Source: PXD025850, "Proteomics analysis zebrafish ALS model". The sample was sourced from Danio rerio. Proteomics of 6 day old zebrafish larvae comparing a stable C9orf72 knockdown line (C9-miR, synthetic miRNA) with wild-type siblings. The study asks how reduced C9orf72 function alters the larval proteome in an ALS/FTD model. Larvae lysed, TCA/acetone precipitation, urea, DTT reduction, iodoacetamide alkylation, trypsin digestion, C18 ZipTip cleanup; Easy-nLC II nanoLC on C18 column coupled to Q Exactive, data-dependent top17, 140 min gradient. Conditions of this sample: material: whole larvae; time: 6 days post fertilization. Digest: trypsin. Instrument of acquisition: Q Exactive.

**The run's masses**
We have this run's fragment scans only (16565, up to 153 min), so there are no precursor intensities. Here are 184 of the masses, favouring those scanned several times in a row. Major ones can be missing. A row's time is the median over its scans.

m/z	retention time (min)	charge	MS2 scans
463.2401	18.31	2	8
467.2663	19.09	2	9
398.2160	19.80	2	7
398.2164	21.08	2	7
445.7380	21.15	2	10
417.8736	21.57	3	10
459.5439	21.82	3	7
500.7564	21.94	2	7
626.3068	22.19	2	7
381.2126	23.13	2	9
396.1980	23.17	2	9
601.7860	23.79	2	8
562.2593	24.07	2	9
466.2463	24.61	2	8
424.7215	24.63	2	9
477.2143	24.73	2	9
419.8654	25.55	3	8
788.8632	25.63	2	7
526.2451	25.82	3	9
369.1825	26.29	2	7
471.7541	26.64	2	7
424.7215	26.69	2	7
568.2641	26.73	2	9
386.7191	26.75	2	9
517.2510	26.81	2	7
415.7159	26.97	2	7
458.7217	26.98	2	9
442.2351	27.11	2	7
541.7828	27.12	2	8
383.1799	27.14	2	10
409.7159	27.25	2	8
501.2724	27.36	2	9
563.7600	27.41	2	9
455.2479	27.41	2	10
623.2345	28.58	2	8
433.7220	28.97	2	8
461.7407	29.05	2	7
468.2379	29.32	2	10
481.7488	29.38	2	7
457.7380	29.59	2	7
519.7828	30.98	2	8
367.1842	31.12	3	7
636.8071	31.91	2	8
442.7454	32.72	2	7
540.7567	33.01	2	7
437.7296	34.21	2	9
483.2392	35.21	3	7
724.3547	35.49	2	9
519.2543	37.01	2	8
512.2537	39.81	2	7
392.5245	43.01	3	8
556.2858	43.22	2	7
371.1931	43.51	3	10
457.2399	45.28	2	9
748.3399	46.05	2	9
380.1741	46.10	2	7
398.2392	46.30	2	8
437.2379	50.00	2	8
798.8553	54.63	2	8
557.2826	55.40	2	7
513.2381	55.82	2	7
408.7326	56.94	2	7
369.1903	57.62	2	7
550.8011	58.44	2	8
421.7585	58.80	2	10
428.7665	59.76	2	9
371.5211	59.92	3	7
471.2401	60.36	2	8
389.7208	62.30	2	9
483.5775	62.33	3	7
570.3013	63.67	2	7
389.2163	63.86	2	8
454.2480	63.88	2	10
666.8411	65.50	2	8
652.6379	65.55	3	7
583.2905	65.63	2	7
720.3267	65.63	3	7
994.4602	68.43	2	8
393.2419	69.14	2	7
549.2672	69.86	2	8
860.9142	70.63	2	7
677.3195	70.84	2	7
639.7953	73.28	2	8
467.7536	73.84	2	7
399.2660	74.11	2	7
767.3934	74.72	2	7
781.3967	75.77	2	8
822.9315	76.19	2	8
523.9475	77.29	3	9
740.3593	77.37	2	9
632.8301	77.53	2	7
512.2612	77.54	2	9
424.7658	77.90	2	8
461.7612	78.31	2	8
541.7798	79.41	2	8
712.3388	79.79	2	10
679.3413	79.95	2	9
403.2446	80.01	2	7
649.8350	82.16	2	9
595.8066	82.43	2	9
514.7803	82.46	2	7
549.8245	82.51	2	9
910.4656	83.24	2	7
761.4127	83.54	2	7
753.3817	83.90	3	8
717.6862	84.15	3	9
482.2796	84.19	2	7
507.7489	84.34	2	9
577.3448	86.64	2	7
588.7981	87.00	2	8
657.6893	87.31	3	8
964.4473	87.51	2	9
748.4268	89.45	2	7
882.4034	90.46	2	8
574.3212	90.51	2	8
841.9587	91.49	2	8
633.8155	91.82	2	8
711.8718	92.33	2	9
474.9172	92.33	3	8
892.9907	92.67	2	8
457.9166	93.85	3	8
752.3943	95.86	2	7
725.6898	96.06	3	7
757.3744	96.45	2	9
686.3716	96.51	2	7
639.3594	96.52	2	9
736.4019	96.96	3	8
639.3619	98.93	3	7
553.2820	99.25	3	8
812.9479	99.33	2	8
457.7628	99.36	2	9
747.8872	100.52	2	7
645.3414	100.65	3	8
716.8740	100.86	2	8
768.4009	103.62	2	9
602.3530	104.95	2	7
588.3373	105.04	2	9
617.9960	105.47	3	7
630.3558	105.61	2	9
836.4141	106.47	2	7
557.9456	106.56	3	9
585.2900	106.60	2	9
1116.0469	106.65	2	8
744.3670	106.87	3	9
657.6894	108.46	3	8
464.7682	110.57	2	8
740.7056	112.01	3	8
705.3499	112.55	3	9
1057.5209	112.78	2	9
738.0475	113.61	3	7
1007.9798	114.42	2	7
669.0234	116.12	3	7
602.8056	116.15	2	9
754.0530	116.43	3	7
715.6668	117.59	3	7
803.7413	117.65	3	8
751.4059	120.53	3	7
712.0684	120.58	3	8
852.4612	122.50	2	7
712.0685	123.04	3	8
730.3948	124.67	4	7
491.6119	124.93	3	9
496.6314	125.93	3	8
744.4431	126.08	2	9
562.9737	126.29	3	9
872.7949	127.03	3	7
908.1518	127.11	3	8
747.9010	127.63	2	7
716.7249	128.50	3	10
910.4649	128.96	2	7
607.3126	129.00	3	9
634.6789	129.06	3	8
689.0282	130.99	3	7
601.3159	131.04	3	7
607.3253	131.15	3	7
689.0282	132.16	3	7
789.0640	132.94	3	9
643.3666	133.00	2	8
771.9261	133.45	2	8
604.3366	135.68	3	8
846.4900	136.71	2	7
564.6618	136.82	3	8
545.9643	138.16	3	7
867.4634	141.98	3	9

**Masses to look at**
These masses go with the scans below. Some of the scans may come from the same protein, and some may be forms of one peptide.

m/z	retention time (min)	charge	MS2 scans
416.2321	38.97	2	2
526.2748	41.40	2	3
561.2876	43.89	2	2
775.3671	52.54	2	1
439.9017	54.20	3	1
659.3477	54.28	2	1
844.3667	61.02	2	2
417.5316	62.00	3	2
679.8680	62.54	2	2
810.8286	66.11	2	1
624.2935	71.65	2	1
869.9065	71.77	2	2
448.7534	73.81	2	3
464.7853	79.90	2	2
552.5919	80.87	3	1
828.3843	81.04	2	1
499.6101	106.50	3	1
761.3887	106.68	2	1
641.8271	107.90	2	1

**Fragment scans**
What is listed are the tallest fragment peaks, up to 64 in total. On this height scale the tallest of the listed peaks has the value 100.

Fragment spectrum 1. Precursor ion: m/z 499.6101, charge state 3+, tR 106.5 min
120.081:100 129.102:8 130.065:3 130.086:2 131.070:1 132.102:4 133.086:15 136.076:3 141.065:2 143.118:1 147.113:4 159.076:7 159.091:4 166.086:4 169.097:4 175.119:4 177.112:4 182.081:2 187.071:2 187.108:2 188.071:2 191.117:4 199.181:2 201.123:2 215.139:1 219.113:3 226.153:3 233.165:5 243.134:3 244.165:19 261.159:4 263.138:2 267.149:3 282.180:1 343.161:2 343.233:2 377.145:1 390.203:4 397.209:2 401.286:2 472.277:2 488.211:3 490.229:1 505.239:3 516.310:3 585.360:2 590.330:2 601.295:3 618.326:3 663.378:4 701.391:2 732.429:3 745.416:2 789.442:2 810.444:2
Peak identities:
  120.081 imm F
  129.102 y_1-18
  130.086 y_1-17
  147.113 y_1
  215.139 internal-IE-28
  226.153 y_2-18
  233.165 internal-LF-28
  243.134 internal-IE
  244.165 y_2
  261.159 internal-LF
  343.161 internal-DNL
  343.233 y_3
  377.145 internal-FDN
  390.203 internal-FIE
  472.277 y_4
  488.211 b_4-17
  490.229 internal-FDNL
  505.239 b_4
  585.360 y_5
  590.330 a_5
  601.295 b_5-17
  618.326 b_5
  732.429 y_6
Candidates, best first: {"KFDNLFFIEVPK": 0.99}
From: Titin isoform X1 (ttn.2, A0AC58GHF7)

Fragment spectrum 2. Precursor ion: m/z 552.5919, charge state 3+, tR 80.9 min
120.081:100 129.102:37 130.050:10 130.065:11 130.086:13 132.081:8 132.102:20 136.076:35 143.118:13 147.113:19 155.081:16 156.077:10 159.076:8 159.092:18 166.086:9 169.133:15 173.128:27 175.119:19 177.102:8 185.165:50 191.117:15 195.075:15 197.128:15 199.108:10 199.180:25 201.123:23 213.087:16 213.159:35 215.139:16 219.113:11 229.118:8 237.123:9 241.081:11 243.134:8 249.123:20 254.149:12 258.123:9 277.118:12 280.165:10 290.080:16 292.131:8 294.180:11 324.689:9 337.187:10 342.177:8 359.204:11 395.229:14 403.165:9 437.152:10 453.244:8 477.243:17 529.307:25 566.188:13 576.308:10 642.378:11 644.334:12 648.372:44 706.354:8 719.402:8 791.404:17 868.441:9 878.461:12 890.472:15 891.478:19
Peak identities:
  120.081 imm F
  129.102 y_1-18
  130.086 y_1-17
  147.113 y_1
  249.123 a_2
  254.149 internal-PGV
  277.118 b_2
  294.180 y_2
  324.689 y_6^2
  395.229 y_3
  403.165 internal-C(+57.02)EI
  437.152 b_3
  566.188 b_4
  648.372 y_6
  719.402 y_7
Candidates, best first: {"FEC(+57.02)EIEEAPGVTFK": 0.99}
From: Titin isoform X1 (ttn.2, A0AC58GHF7)

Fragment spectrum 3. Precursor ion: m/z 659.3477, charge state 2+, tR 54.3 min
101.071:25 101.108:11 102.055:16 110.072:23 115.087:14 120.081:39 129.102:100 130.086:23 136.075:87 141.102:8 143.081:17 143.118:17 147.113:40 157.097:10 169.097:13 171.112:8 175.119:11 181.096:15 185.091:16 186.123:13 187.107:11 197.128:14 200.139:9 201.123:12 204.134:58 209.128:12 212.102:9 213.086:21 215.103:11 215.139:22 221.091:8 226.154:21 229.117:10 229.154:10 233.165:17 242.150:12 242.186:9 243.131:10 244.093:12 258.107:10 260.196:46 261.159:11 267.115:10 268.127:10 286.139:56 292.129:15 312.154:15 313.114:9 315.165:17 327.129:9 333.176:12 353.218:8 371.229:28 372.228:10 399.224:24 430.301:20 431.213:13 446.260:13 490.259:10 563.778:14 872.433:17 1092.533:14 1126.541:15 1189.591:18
Peak identities:
  101.108 a_1
  102.055 imm E
  129.102 y_1-18
  130.086 y_1-17
  147.113 y_1
  186.123 y_2-18
  187.107 y_2-17
  204.134 y_2
  209.128 b_2-17
  226.154 b_2
  268.127 internal-PST-18
  286.139 internal-PST
  315.165 y_3-18
  333.176 y_3
  446.260 y_4
  872.433 b_8
  1092.533 y_10
  1189.591 y_11
Candidates, best first: {"KPSTTIEDIEGK": 0.99}
From: Titin isoform X1 (ttn.2, A0AC58GHF7)

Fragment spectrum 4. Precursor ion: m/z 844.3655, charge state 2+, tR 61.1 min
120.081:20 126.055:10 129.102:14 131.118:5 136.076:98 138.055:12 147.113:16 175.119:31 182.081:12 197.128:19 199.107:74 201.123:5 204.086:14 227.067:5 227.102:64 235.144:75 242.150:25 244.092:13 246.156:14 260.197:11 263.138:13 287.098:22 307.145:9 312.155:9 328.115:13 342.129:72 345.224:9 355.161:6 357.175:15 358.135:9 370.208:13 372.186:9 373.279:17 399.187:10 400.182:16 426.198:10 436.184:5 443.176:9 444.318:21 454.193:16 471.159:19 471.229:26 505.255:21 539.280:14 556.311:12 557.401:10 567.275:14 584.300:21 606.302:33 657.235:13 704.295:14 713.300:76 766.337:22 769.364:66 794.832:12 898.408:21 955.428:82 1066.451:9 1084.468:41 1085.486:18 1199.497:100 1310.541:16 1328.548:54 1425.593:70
Peak identities:
  136.076 imm Y
  175.119 y_1
  199.107 internal-PE-28
  227.102 internal-PE
  235.144 a_2
  246.156 y_2
  263.138 b_2
  342.129 internal-PED
  345.224 y_3
  505.255 y_4
  606.302 y_5
  657.235 internal-PEDEGE
  704.295 y_12-18^2
  713.300 y_12^2
  769.364 y_6
  794.832 y_13^2
  898.408 y_7
  955.428 y_8
  1066.451 y_9-18
  1084.468 y_9
  1199.497 y_10
  1310.541 y_11-18
  1328.548 y_11
  1425.593 y_12
Candidates, best first: {"VYPEDEGEYTC(+57.02)VAR": 0.99}
From: Titin isoform X1 (ttn.2, A0AC58GHF7)

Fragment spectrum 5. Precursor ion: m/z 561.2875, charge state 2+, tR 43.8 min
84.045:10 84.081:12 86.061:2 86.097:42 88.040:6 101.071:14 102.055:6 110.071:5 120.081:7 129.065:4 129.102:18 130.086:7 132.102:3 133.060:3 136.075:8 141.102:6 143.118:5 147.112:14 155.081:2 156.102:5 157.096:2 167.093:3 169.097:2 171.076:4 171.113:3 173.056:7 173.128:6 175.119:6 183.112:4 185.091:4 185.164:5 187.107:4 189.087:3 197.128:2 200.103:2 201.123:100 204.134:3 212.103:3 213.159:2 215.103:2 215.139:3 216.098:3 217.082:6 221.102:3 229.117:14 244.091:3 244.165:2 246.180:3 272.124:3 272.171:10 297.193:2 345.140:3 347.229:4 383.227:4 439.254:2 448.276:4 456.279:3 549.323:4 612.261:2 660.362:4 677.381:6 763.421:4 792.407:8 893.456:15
Peak identities:
  84.045 imm Q-17
  84.081 imm K-17
  86.097 imm L/I
  88.040 a_1
  101.071 imm Q
  129.102 y_1-18
  130.086 y_1-17
  147.112 y_1
  189.087 internal-TD-28
  197.128 internal-IT-18
  201.123 a_2
  215.139 internal-IT
  216.098 internal-DQ-28
  217.082 internal-TD
  229.117 b_2
  244.091 internal-DQ
  246.180 y_2
  345.140 internal-TDQ
  347.229 y_3
  448.276 y_4
  549.323 y_5
  677.381 y_6
  792.407 y_7
  893.456 y_8
Candidates, best first: {"DITDQTTTVK": 0.99}
From: Titin isoform X1 (ttn.2, A0AC58GHF7)

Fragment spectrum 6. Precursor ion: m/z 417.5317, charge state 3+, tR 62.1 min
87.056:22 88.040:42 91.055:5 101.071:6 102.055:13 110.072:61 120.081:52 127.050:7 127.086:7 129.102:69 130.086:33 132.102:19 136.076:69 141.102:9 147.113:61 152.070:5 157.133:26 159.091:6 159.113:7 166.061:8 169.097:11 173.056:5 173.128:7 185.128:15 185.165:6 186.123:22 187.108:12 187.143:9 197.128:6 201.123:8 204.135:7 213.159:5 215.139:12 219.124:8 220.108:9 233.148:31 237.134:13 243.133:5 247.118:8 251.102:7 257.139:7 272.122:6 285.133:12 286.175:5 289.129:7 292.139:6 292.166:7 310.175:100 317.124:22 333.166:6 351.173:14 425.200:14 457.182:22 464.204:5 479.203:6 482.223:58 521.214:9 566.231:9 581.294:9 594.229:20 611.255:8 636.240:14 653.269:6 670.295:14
Peak identities:
  87.056 a_1
  88.040 imm D
  110.072 imm H
  120.081 imm F
  129.102 y_1-18
  130.086 y_1-17
  136.076 imm Y
  147.113 y_1
  173.056 internal-GD
  186.123 a_2
  237.134 internal-VH
  257.139 internal-HF-28
  272.122 internal-GDV
  285.133 internal-HF
  292.166 y_2-18
  310.175 y_2
  333.166 b_3-18
  351.173 b_3
  425.200 y_3
  457.182 internal-HFGD
  482.223 y_4
  581.294 y_5
  653.269 b_6-17
  670.295 b_6
Candidates, best first: {"NVHFGDVGDYK": 0.99}
From: Titin isoform X1 (ttn.2, A0AC58GHF7)

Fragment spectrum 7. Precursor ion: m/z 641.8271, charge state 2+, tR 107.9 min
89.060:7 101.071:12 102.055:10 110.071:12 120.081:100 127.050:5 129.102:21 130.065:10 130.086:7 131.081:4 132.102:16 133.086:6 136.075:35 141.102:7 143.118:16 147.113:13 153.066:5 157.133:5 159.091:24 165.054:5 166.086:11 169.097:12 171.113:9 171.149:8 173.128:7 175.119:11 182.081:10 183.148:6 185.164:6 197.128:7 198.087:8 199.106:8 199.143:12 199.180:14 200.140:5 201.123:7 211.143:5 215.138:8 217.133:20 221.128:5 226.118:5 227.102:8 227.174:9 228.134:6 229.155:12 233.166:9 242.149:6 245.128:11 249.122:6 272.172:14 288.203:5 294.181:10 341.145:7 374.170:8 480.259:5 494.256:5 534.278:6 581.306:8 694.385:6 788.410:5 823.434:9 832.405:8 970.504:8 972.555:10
Peak identities:
  102.055 imm E
  120.081 imm F
  127.050 b_2-18
  129.102 y_1-18
  130.086 y_1-17
  147.113 y_1
  159.091 imm W
  198.087 b_3-18
  294.181 y_2
  374.170 internal-PFE
  480.259 y_3
  534.278 y_8^2
  581.306 y_4
  694.385 y_5
  823.434 y_6
  970.504 y_7
Candidates, best first: {"GSAPFEITWFK": 0.99}
From: Titin isoform X1 (ttn.2, A0AC58GHF7)

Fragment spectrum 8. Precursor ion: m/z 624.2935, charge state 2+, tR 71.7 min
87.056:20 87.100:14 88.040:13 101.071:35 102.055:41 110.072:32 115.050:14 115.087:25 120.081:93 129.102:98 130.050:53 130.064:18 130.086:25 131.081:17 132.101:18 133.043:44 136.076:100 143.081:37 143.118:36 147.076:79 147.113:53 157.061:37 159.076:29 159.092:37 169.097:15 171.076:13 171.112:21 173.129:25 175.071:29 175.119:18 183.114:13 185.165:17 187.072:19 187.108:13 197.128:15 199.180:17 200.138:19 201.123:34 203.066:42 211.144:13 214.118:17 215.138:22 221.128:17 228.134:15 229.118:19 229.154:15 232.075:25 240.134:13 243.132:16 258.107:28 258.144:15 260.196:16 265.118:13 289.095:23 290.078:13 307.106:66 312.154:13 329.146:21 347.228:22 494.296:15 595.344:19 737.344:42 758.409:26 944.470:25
Peak identities:
  88.040 imm D
  102.055 imm E
  120.081 imm F
  129.102 y_1-18
  130.086 y_1-17
  136.076 imm Y
  147.113 y_1
  175.071 a_2
  203.066 b_2
  260.196 y_2
  347.228 y_3
  494.296 y_4
  595.344 y_5
  758.409 y_6
  944.470 y_8
Candidates, best first: {"SDTGEYTFSIK": 0.99}
From: Titin isoform X1 (ttn.2, A0AC58GHF7)

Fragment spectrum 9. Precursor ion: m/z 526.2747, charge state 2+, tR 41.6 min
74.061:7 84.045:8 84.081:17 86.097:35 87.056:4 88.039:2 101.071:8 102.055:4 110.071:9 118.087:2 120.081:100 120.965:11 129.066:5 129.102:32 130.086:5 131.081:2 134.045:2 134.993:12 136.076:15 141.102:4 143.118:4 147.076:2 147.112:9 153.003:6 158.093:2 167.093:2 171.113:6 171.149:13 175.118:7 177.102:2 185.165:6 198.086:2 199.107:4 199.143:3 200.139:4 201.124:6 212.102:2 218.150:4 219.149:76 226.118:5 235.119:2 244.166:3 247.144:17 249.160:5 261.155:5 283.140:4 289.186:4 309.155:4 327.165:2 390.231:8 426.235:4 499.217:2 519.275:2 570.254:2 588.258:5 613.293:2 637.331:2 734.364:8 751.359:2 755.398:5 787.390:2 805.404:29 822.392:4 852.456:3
Peak identities:
  74.061 imm T
  84.045 imm E-18
  84.081 imm K-17
  101.071 internal-AG-28
  102.055 imm E
  120.081 imm F
  129.066 internal-AG
  129.102 y_1-18
  130.086 y_1-17
  143.118 internal-VA-28
  147.112 y_1
  171.113 internal-VA
  200.139 y_2-18
  201.124 y_2-17
  218.150 y_2
  219.149 a_2
  247.144 b_2
  289.186 y_3
  390.231 y_4
  519.275 y_5
  734.364 y_8
  787.390 y_9-18
  805.404 y_9
Candidates, best first: {"FVAGSAETAAK": 0.99}
From: Titin isoform X1 (ttn.2, A0AC58GHF7)

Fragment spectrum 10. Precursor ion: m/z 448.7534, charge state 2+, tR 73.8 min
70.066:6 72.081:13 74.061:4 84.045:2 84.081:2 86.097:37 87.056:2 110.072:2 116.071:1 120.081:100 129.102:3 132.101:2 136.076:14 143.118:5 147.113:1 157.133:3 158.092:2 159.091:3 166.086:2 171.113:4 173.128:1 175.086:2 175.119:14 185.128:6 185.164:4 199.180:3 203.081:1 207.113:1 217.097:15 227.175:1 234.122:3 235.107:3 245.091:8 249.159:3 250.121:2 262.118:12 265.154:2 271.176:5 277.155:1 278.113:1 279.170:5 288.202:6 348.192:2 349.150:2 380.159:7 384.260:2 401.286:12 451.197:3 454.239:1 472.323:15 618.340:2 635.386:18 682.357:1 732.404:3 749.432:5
Peak identities:
  86.097 imm L/I
  87.056 imm N
  120.081 imm F
  136.076 imm Y
  157.133 internal-AI-28
  158.092 y_1-17
  175.119 y_1
  185.128 internal-AI
  199.180 internal-II-28
  207.113 internal-YA-28
  227.175 internal-II
  234.122 a_2
  235.107 internal-YA
  245.091 b_2-17
  262.118 b_2
  271.176 y_2-17
  278.113 internal-NY
  288.202 y_2
  348.192 internal-YAI
  349.150 internal-NYA
  384.260 y_3-17
  401.286 y_3
  472.323 y_4
  635.386 y_5
  732.404 y_6-17
  749.432 y_6
Candidates, best first: {"FNYAIIR": 0.99}
From: Titin isoform X1 (ttn.2, A0AC58GHF7)

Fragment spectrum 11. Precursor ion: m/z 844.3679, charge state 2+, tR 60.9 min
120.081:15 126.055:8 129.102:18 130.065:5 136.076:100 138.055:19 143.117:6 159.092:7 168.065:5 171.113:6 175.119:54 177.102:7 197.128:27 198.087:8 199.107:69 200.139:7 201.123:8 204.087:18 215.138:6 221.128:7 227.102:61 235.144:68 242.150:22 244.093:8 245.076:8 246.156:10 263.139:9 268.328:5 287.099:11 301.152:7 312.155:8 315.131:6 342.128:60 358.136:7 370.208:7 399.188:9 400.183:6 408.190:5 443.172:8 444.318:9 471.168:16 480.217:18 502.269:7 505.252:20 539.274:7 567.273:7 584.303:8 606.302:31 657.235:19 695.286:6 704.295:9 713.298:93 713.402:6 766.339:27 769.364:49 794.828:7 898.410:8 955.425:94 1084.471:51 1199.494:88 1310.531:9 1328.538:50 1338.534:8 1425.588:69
Same precursor as scan 4 and at about the same time. The peaks in common include scan 4's y_7, y_8, y_9, y_10, y_11, y_12, y_12^2 and y_13^2.
Peak identities:
  136.076 imm Y
  143.117 internal-VA-28
  171.113 internal-VA
  175.119 y_1
  199.107 internal-PE-28
  227.102 internal-PE
  235.144 a_2
  245.076 internal-ED
  246.156 y_2
  263.139 b_2
  342.128 internal-PED
  471.168 internal-PEDE
  505.252 y_4
  606.302 y_5
  657.235 internal-PEDEGE
  704.295 y_12-18^2
  713.298 y_12^2
  769.364 y_6
  794.828 y_13^2
  898.410 y_7
  955.425 y_8
  1084.471 y_9
  1199.494 y_10
  1310.531 y_11-18
  1328.538 y_11
  1425.588 y_12
Candidates, best first: {"VYPEDEGEYTC(+57.02)VAR": 0.99}
From: Titin isoform X1 (ttn.2, A0AC58GHF7)

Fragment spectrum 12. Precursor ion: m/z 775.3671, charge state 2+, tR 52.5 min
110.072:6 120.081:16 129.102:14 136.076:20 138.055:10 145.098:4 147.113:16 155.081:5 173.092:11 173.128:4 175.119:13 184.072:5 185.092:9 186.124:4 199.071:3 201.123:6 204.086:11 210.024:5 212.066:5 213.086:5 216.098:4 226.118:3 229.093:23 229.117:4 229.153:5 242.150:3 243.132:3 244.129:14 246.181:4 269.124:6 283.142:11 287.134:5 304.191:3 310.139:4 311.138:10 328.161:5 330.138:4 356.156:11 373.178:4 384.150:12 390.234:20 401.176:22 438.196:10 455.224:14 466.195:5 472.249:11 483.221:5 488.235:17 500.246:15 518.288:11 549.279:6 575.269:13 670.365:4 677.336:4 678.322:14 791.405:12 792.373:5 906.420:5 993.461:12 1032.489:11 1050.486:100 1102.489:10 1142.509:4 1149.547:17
Peak identities:
  129.102 y_1-18
  145.098 a_2
  147.113 y_1
  155.081 b_2-18
  173.092 b_2
  201.123 internal-DL-28
  216.098 internal-TN
  226.118 internal-VGS-18
  229.093 internal-NN
  229.117 internal-DL
  229.153 y_2-17
  244.129 internal-VGS
  246.181 y_2
  269.124 b_3-18
  287.134 b_3
  328.161 internal-NNV
  330.138 internal-TNN
  384.150 b_4-17
  390.234 y_4
  401.176 b_4
  472.249 a_5
  483.221 b_5-17
  488.235 y_9-18^2
  500.246 b_5
  518.288 y_5
  678.322 y_6
  791.405 y_7
  993.461 y_9
  1050.486 y_10
  1149.547 y_11
Candidates, best first: {"ATNNVGSDLC(+57.02)QGSVK": 0.99}
From: Titin isoform X1 (ttn.2, A0AC58GHF7)

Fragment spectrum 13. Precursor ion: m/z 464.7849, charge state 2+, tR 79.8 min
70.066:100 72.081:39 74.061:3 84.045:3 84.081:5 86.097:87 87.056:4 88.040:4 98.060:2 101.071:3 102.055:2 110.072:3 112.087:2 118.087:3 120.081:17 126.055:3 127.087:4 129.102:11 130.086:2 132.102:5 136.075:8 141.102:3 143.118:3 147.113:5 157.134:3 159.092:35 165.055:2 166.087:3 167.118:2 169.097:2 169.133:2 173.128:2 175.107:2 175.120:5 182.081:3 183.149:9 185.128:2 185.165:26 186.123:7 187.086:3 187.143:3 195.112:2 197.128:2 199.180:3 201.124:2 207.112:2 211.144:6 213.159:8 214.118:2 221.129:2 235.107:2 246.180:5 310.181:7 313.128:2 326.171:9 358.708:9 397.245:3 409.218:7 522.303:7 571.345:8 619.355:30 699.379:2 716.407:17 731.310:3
Peak identities:
  70.066 imm P
  72.081 imm V
  86.097 imm L/I
  112.087 imm R-17
  120.081 imm F
  167.118 internal-PP-28
  169.133 internal-VP-28
  175.120 y_1
  183.149 internal-PL-28
  185.165 a_2
  195.112 internal-PP
  197.128 internal-VP
  207.112 internal-FS-28
  211.144 internal-PL
  213.159 b_2
  235.107 internal-FS
  310.181 y_5^2
  358.708 y_6^2
  409.218 y_3
  522.303 y_4
  619.355 y_5
  699.379 y_6-17
  716.407 y_6
Candidates, best first: {"IVPPLFSR": 0.95}
From: Titin isoform X1 (ttn.2, A0AC58GHF7)

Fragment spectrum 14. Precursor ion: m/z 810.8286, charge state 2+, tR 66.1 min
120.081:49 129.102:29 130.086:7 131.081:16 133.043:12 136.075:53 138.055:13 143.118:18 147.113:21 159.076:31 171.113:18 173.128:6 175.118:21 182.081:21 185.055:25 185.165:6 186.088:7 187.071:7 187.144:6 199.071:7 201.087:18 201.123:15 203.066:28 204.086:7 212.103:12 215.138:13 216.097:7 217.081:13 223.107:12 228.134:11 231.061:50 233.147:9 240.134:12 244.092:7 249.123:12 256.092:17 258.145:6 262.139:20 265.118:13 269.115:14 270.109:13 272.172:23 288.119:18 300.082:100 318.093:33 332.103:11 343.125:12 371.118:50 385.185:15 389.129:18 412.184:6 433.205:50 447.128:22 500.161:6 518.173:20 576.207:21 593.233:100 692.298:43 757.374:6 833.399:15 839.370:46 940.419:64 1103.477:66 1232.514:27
Peak identities:
  120.081 imm F
  129.102 y_1-18
  130.086 y_1-17
  131.081 internal-SA-28
  133.043 imm C(cam)
  136.075 imm Y
  147.113 y_1
  159.076 internal-SA
  201.087 internal-AE
  203.066 a_2
  231.061 b_2
  249.123 internal-TF
  262.139 y_2
  265.118 internal-YT
  270.109 internal-SAE-18
  288.119 internal-SAE
  300.082 b_3-18
  318.093 b_3
  332.103 internal-C(+57.02)GN
  371.118 b_4-18
  389.129 b_4
  412.184 internal-YTF
  433.205 y_4
  447.128 internal-C(+57.02)GND
  500.161 b_5-18
  518.173 b_5
  576.207 y_5-17
  593.233 y_5
  692.298 y_6
  839.370 y_7
  940.419 y_8
  1103.477 y_9
  1232.514 y_10
Candidates, best first: {"DDSAEYTFVC(+57.02)GNDK": 0.99}
From: Titin isoform X1 (ttn.2, A0AC58GHF7)

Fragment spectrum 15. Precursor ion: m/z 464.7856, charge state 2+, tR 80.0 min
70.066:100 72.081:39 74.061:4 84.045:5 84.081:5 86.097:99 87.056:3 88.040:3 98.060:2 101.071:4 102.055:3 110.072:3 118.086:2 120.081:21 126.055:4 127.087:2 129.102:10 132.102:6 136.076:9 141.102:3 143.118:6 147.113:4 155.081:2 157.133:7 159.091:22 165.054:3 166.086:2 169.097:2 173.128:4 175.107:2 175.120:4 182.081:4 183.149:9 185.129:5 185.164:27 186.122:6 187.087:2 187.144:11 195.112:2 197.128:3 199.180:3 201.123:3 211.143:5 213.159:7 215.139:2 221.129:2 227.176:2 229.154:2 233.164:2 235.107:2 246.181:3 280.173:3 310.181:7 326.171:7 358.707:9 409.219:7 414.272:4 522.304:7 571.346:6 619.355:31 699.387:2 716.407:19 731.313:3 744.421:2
Same precursor as scan 13 and at about the same time. Recurring here: that scan's b_2, y_1, y_3, y_4, y_5, y_5^2, y_6 and y_6^2.
Peak identities:
  70.066 imm P
  72.081 imm V
  86.097 imm L/I
  120.081 imm F
  175.120 y_1
  183.149 internal-PL-28
  185.164 a_2
  195.112 internal-PP
  197.128 internal-VP
  211.143 internal-PL
  213.159 b_2
  235.107 internal-FS
  310.181 y_5^2
  358.707 y_6^2
  409.219 y_3
  522.304 y_4
  619.355 y_5
  699.387 y_6-17
  716.407 y_6
Candidates, best first: {"IVPPLFSR": 0.98}
From: Titin isoform X1 (ttn.2, A0AC58GHF7)

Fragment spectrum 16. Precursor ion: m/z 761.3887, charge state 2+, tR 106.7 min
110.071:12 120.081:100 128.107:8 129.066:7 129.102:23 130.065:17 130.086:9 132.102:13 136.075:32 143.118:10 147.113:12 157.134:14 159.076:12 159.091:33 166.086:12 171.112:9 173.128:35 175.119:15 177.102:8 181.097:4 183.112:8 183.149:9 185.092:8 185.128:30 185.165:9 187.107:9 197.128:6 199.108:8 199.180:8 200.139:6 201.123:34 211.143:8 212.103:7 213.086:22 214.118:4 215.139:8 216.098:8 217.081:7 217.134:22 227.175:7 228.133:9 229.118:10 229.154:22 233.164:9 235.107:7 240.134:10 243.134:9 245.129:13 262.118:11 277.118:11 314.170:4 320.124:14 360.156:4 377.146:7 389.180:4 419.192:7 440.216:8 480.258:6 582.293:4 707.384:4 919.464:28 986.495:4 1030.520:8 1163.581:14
Peak identities:
  120.081 imm F
  129.102 y_1-18
  130.086 y_1-17
  147.113 y_1
  159.091 imm W
  173.128 a_2
  183.112 b_2-18
  201.123 b_2
  240.134 b_3-18
  360.156 internal-FPD
  480.258 y_3
  582.293 y_9^2
  707.384 y_5
  919.464 y_7
  1163.581 y_9
Candidates, best first: {"VTGTPFPDVQWFK": 0.99}
From: Titin isoform X1 (ttn.2, A0AC58GHF7)

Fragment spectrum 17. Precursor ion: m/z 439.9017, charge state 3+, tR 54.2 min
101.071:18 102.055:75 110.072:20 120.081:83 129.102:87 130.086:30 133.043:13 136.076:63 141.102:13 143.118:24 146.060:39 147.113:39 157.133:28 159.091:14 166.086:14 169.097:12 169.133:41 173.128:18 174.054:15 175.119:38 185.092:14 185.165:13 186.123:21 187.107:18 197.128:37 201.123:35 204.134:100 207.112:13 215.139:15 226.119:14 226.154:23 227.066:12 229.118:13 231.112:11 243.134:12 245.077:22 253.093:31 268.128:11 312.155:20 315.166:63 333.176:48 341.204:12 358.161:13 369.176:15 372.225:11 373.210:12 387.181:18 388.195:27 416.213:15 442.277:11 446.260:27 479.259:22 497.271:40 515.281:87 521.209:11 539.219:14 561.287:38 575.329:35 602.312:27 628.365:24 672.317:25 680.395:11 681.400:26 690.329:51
The same neutral mass as scan 3, in a different charge state and at about the same time. The peaks in common include scan 3's b_2, y_1, y_2, y_3 and y_4.
Peak identities:
  102.055 imm E
  129.102 y_1-18
  130.086 y_1-17
  147.113 y_1
  186.123 y_2-18
  187.107 y_2-17
  204.134 y_2
  226.154 b_2
  315.166 y_3-18
  333.176 y_3
  358.161 internal-IED
  446.260 y_4
  497.271 b_5-18
  515.281 b_5
  561.287 y_5
  628.365 b_6
  672.317 y_6-18
  690.329 y_6
Candidates, best first: {"KPSTTIEDIEGK": 0.99}
From: Titin isoform X1 (ttn.2, A0AC58GHF7)

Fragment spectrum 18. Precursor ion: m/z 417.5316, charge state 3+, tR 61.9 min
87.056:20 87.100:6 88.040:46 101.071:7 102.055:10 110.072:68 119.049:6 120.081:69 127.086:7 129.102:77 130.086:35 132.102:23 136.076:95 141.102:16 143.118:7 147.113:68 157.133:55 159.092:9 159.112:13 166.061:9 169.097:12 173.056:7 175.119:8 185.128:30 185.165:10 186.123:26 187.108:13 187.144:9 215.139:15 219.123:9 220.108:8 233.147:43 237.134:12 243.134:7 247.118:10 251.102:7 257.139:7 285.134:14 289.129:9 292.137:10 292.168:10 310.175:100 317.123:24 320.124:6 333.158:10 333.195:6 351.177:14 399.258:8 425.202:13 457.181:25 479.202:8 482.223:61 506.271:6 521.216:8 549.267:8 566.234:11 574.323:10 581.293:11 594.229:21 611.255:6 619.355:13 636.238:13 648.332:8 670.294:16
The same precursor as scan 6 and at about the same time. The peaks in common include that scan's b_3, b_6, y_1, y_2, y_3, y_4 and y_5.
Peak identities:
  87.056 a_1
  88.040 imm D
  110.072 imm H
  120.081 imm F
  129.102 y_1-18
  130.086 y_1-17
  136.076 imm Y
  147.113 y_1
  173.056 internal-GD
  186.123 a_2
  237.134 internal-VH
  257.139 internal-HF-28
  285.134 internal-HF
  292.168 y_2-18
  310.175 y_2
  320.124 internal-FGD
  351.177 b_3
  425.202 y_3
  457.181 internal-HFGD
  482.223 y_4
  581.293 y_5
  670.294 b_6
Candidates, best first: {"NVHFGDVGDYK": 0.99}
From: Titin isoform X1 (ttn.2, A0AC58GHF7)

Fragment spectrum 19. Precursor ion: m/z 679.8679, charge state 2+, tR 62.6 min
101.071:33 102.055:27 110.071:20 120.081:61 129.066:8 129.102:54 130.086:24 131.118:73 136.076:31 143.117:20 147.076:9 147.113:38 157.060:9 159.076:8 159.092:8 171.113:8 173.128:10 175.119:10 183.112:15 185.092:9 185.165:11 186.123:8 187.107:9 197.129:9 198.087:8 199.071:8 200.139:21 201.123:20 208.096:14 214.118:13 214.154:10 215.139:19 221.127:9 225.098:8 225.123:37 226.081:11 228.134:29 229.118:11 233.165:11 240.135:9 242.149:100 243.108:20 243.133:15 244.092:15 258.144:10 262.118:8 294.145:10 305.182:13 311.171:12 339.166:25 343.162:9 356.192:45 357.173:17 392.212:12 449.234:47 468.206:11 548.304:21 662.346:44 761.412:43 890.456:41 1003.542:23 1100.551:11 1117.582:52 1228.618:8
Peak identities:
  101.071 imm Q
  102.055 imm E
  129.102 y_1-18
  130.086 y_1-17
  147.113 y_1
  159.076 internal-SA
  186.123 internal-VN-28
  200.139 y_2-18
  201.123 y_2-17
  214.118 internal-VN
  214.154 a_2
  215.139 internal-LE-28
  225.123 b_2-17
  228.134 internal-NL
  229.118 internal-EV
  242.149 b_2
  243.108 internal-QN
  243.133 internal-LE
  305.182 y_3
  339.166 b_3-17
  343.162 internal-EVN
  356.192 b_3
  392.212 y_4
  449.234 y_5
  548.304 y_6
  662.346 y_7
  761.412 y_8
  890.456 y_9
  1003.542 y_10
  1100.551 y_11-17
  1117.582 y_11
  1228.618 y_12-17
Candidates, best first: {"IQNLEVNVGSSAK": 0.99}
From: Titin isoform X1 (ttn.2, A0AC58GHF7)

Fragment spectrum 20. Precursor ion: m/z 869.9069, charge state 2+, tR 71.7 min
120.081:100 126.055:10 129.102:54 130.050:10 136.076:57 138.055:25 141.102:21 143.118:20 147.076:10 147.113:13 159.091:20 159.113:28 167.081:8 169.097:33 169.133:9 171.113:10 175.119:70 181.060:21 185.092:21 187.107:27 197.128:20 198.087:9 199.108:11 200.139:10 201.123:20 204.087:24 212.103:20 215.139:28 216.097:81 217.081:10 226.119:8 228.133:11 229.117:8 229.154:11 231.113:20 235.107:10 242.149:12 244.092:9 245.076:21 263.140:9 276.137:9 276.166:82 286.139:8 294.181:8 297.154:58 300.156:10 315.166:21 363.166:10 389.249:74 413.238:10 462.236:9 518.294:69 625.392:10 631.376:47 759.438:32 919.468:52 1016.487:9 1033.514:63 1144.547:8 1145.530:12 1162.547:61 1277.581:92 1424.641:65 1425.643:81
Peak identities:
  120.081 imm F
  159.113 a_2
  169.097 b_2-18
  175.119 y_1
  187.107 b_2
  197.128 internal-IT-18
  198.087 internal-SQ-18
  215.139 internal-IT
  216.097 internal-SQ
  217.081 internal-DE-28
  242.149 internal-QL
  244.092 internal-EN
  245.076 internal-DE
  276.166 y_2
  297.154 b_3-18
  315.166 b_3
  363.166 internal-SQF
  389.249 y_3
  462.236 b_4
  518.294 y_4
  631.376 y_5
  759.438 y_6
  919.468 y_7
  1016.487 y_8-17
  1033.514 y_8
  1144.547 y_9-18
  1145.530 y_9-17
  1162.547 y_9
  1277.581 y_10
  1424.641 y_11
  1425.643 y_11 iso1
Candidates, best first: {"VSQFDENC(+57.02)QLEITR": 0.99}
From: Titin isoform X1 (ttn.2, A0AC58GHF7)

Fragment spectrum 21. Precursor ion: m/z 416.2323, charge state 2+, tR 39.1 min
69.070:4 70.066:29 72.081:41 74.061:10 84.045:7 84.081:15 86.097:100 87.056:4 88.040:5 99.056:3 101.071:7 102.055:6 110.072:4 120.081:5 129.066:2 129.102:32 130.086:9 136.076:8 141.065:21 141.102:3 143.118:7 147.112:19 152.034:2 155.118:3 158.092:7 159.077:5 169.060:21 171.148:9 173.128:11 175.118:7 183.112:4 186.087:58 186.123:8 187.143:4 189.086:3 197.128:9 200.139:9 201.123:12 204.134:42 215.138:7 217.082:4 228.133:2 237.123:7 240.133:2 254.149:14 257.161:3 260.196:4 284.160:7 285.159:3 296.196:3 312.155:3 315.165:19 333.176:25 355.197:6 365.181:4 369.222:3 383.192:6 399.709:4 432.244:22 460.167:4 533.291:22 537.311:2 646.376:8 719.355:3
Peak identities:
  72.081 imm V
  74.061 imm T
  84.045 imm E-18
  84.081 imm K-17
  86.097 imm L/I
  87.056 imm N
  102.055 imm E
  129.102 y_1-18
  130.086 y_1-17
  147.112 y_1
  158.092 a_2
  169.060 b_2-17
  173.128 internal-TV-28
  183.112 internal-TV-18
  186.087 b_2
  186.123 y_2-18
  187.143 internal-LT-28
  197.128 internal-LT-18
  200.139 internal-NL-28
  201.123 internal-TV
  204.134 y_2
  215.138 internal-LT
  228.133 internal-NL
  315.165 y_3-18
  333.176 y_3
  383.192 b_4-17
  432.244 y_4
  533.291 y_5
  646.376 y_6
Candidates, best first: {"ANLTVEGK": 0.99}
From: Titin isoform X1 (ttn.2, A0AC58GHF7)

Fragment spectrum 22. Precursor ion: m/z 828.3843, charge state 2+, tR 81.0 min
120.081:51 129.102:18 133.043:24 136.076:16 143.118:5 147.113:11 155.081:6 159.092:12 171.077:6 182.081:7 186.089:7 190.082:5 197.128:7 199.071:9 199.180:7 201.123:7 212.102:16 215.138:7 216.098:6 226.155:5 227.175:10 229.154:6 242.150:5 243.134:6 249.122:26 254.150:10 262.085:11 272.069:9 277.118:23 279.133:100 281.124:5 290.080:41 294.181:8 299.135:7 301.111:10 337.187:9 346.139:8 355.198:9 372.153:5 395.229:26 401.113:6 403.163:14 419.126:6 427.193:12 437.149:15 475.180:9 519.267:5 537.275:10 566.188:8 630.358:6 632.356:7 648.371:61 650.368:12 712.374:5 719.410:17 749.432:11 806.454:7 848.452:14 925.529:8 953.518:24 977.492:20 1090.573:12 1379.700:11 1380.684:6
The same neutral mass as scan 2, in a different charge state and at about the same time. Recurring here: that scan's b_2, b_3, b_4, y_1, y_2, y_3, y_6 and y_7.
Peak identities:
  120.081 imm F
  129.102 y_1-18
  133.043 imm C(cam)
  147.113 y_1
  249.122 a_2
  254.150 internal-PGV
  277.118 b_2
  294.181 y_2
  355.198 internal-PGVT
  395.229 y_3
  401.113 internal-EC(+57.02)E-18
  403.163 internal-C(+57.02)EI
  419.126 internal-EC(+57.02)E
  437.149 b_3
  537.275 y_10-17^2
  566.188 b_4
  630.358 y_6-18
  648.371 y_6
  719.410 y_7
  848.452 y_8
  977.492 y_9
  1090.573 y_10
Candidates, best first: {"FEC(+57.02)EIEEAPGVTFK": 0.99}
From: Titin isoform X1 (ttn.2, A0AC58GHF7)

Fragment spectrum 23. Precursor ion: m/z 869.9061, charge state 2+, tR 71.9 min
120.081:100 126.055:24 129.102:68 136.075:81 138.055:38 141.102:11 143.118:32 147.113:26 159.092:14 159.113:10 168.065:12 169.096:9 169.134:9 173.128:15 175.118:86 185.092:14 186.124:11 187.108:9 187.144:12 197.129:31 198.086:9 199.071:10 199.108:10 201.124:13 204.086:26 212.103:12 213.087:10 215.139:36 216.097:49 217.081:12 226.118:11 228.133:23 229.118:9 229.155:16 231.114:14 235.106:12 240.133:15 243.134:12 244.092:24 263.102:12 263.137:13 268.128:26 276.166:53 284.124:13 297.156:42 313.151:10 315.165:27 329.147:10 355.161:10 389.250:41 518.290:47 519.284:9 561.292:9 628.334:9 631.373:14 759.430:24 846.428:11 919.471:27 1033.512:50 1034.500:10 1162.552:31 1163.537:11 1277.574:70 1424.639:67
Same precursor as scan 20 and at about the same time. Recurring here: that scan's y_4, y_5, y_6, y_7, y_8, y_9, y_10 and y_11.
Peak identities:
  120.081 imm F
  159.113 a_2
  169.096 b_2-18
  175.118 y_1
  187.108 b_2
  187.144 internal-IT-28
  197.129 internal-IT-18
  198.086 internal-SQ-18
  215.139 internal-IT
  216.097 internal-SQ
  235.106 internal-FD-28
  243.134 internal-LE
  244.092 internal-EN
  263.102 internal-FD
  276.166 y_2
  297.156 b_3-18
  315.165 b_3
  389.250 y_3
  518.290 y_4
  631.373 y_5
  759.430 y_6
  919.471 y_7
  1033.512 y_8
  1162.552 y_9
  1277.574 y_10
  1424.639 y_11
Candidates, best first: {"VSQFDENC(+57.02)QLEITR": 0.99}
From: Titin isoform X1 (ttn.2, A0AC58GHF7)

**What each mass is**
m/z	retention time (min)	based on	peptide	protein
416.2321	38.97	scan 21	ANLTVEGK	ttn.2
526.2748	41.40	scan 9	FVAGSAETAAK	ttn.2
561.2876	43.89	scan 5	DITDQTTTVK	ttn.2
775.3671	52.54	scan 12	ATNNVGSDLC(+57.02)QGSVK	ttn.2
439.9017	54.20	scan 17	KPSTTIEDIEGK	ttn.2
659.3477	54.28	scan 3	KPSTTIEDIEGK	ttn.2
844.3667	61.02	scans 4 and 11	VYPEDEGEYTC(+57.02)VAR	ttn.2
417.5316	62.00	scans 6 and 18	NVHFGDVGDYK	ttn.2
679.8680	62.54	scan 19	IQNLEVNVGSSAK	ttn.2
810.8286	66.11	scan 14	DDSAEYTFVC(+57.02)GNDK	ttn.2
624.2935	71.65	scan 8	SDTGEYTFSIK	ttn.2
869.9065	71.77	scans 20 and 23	VSQFDENC(+57.02)QLEITR	ttn.2
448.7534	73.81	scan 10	FNYAIIR	ttn.2
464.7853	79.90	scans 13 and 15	IVPPLFSR	ttn.2
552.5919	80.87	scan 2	FEC(+57.02)EIEEAPGVTFK	ttn.2
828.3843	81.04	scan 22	FEC(+57.02)EIEEAPGVTFK	ttn.2
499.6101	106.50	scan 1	KFDNLFFIEVPK	ttn.2
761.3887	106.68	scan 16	VTGTPFPDVQWFK	ttn.2
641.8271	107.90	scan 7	GSAPFEITWFK	ttn.2

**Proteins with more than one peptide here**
- Scans 1, 2, 3, 4, 5, 6, 7, 8, 9, 10, 11, 12, 13, 14, 15, 16, 17, 18, 19, 20, 21, 22 and 23: 17 peptides of Titin isoform X1 (ttn.2, A0AC58GHF7). These scans cover residues 2656-2669, 2739-2760, 2848-2855, 2905-2911, 3103-3130, 3476-3488, 4558-4584, 6640-6650, 6689-6703, 6867-6877, 6895-6902, 7470-7481, 7673-7684 and 7878-7887 of its 31820 residues.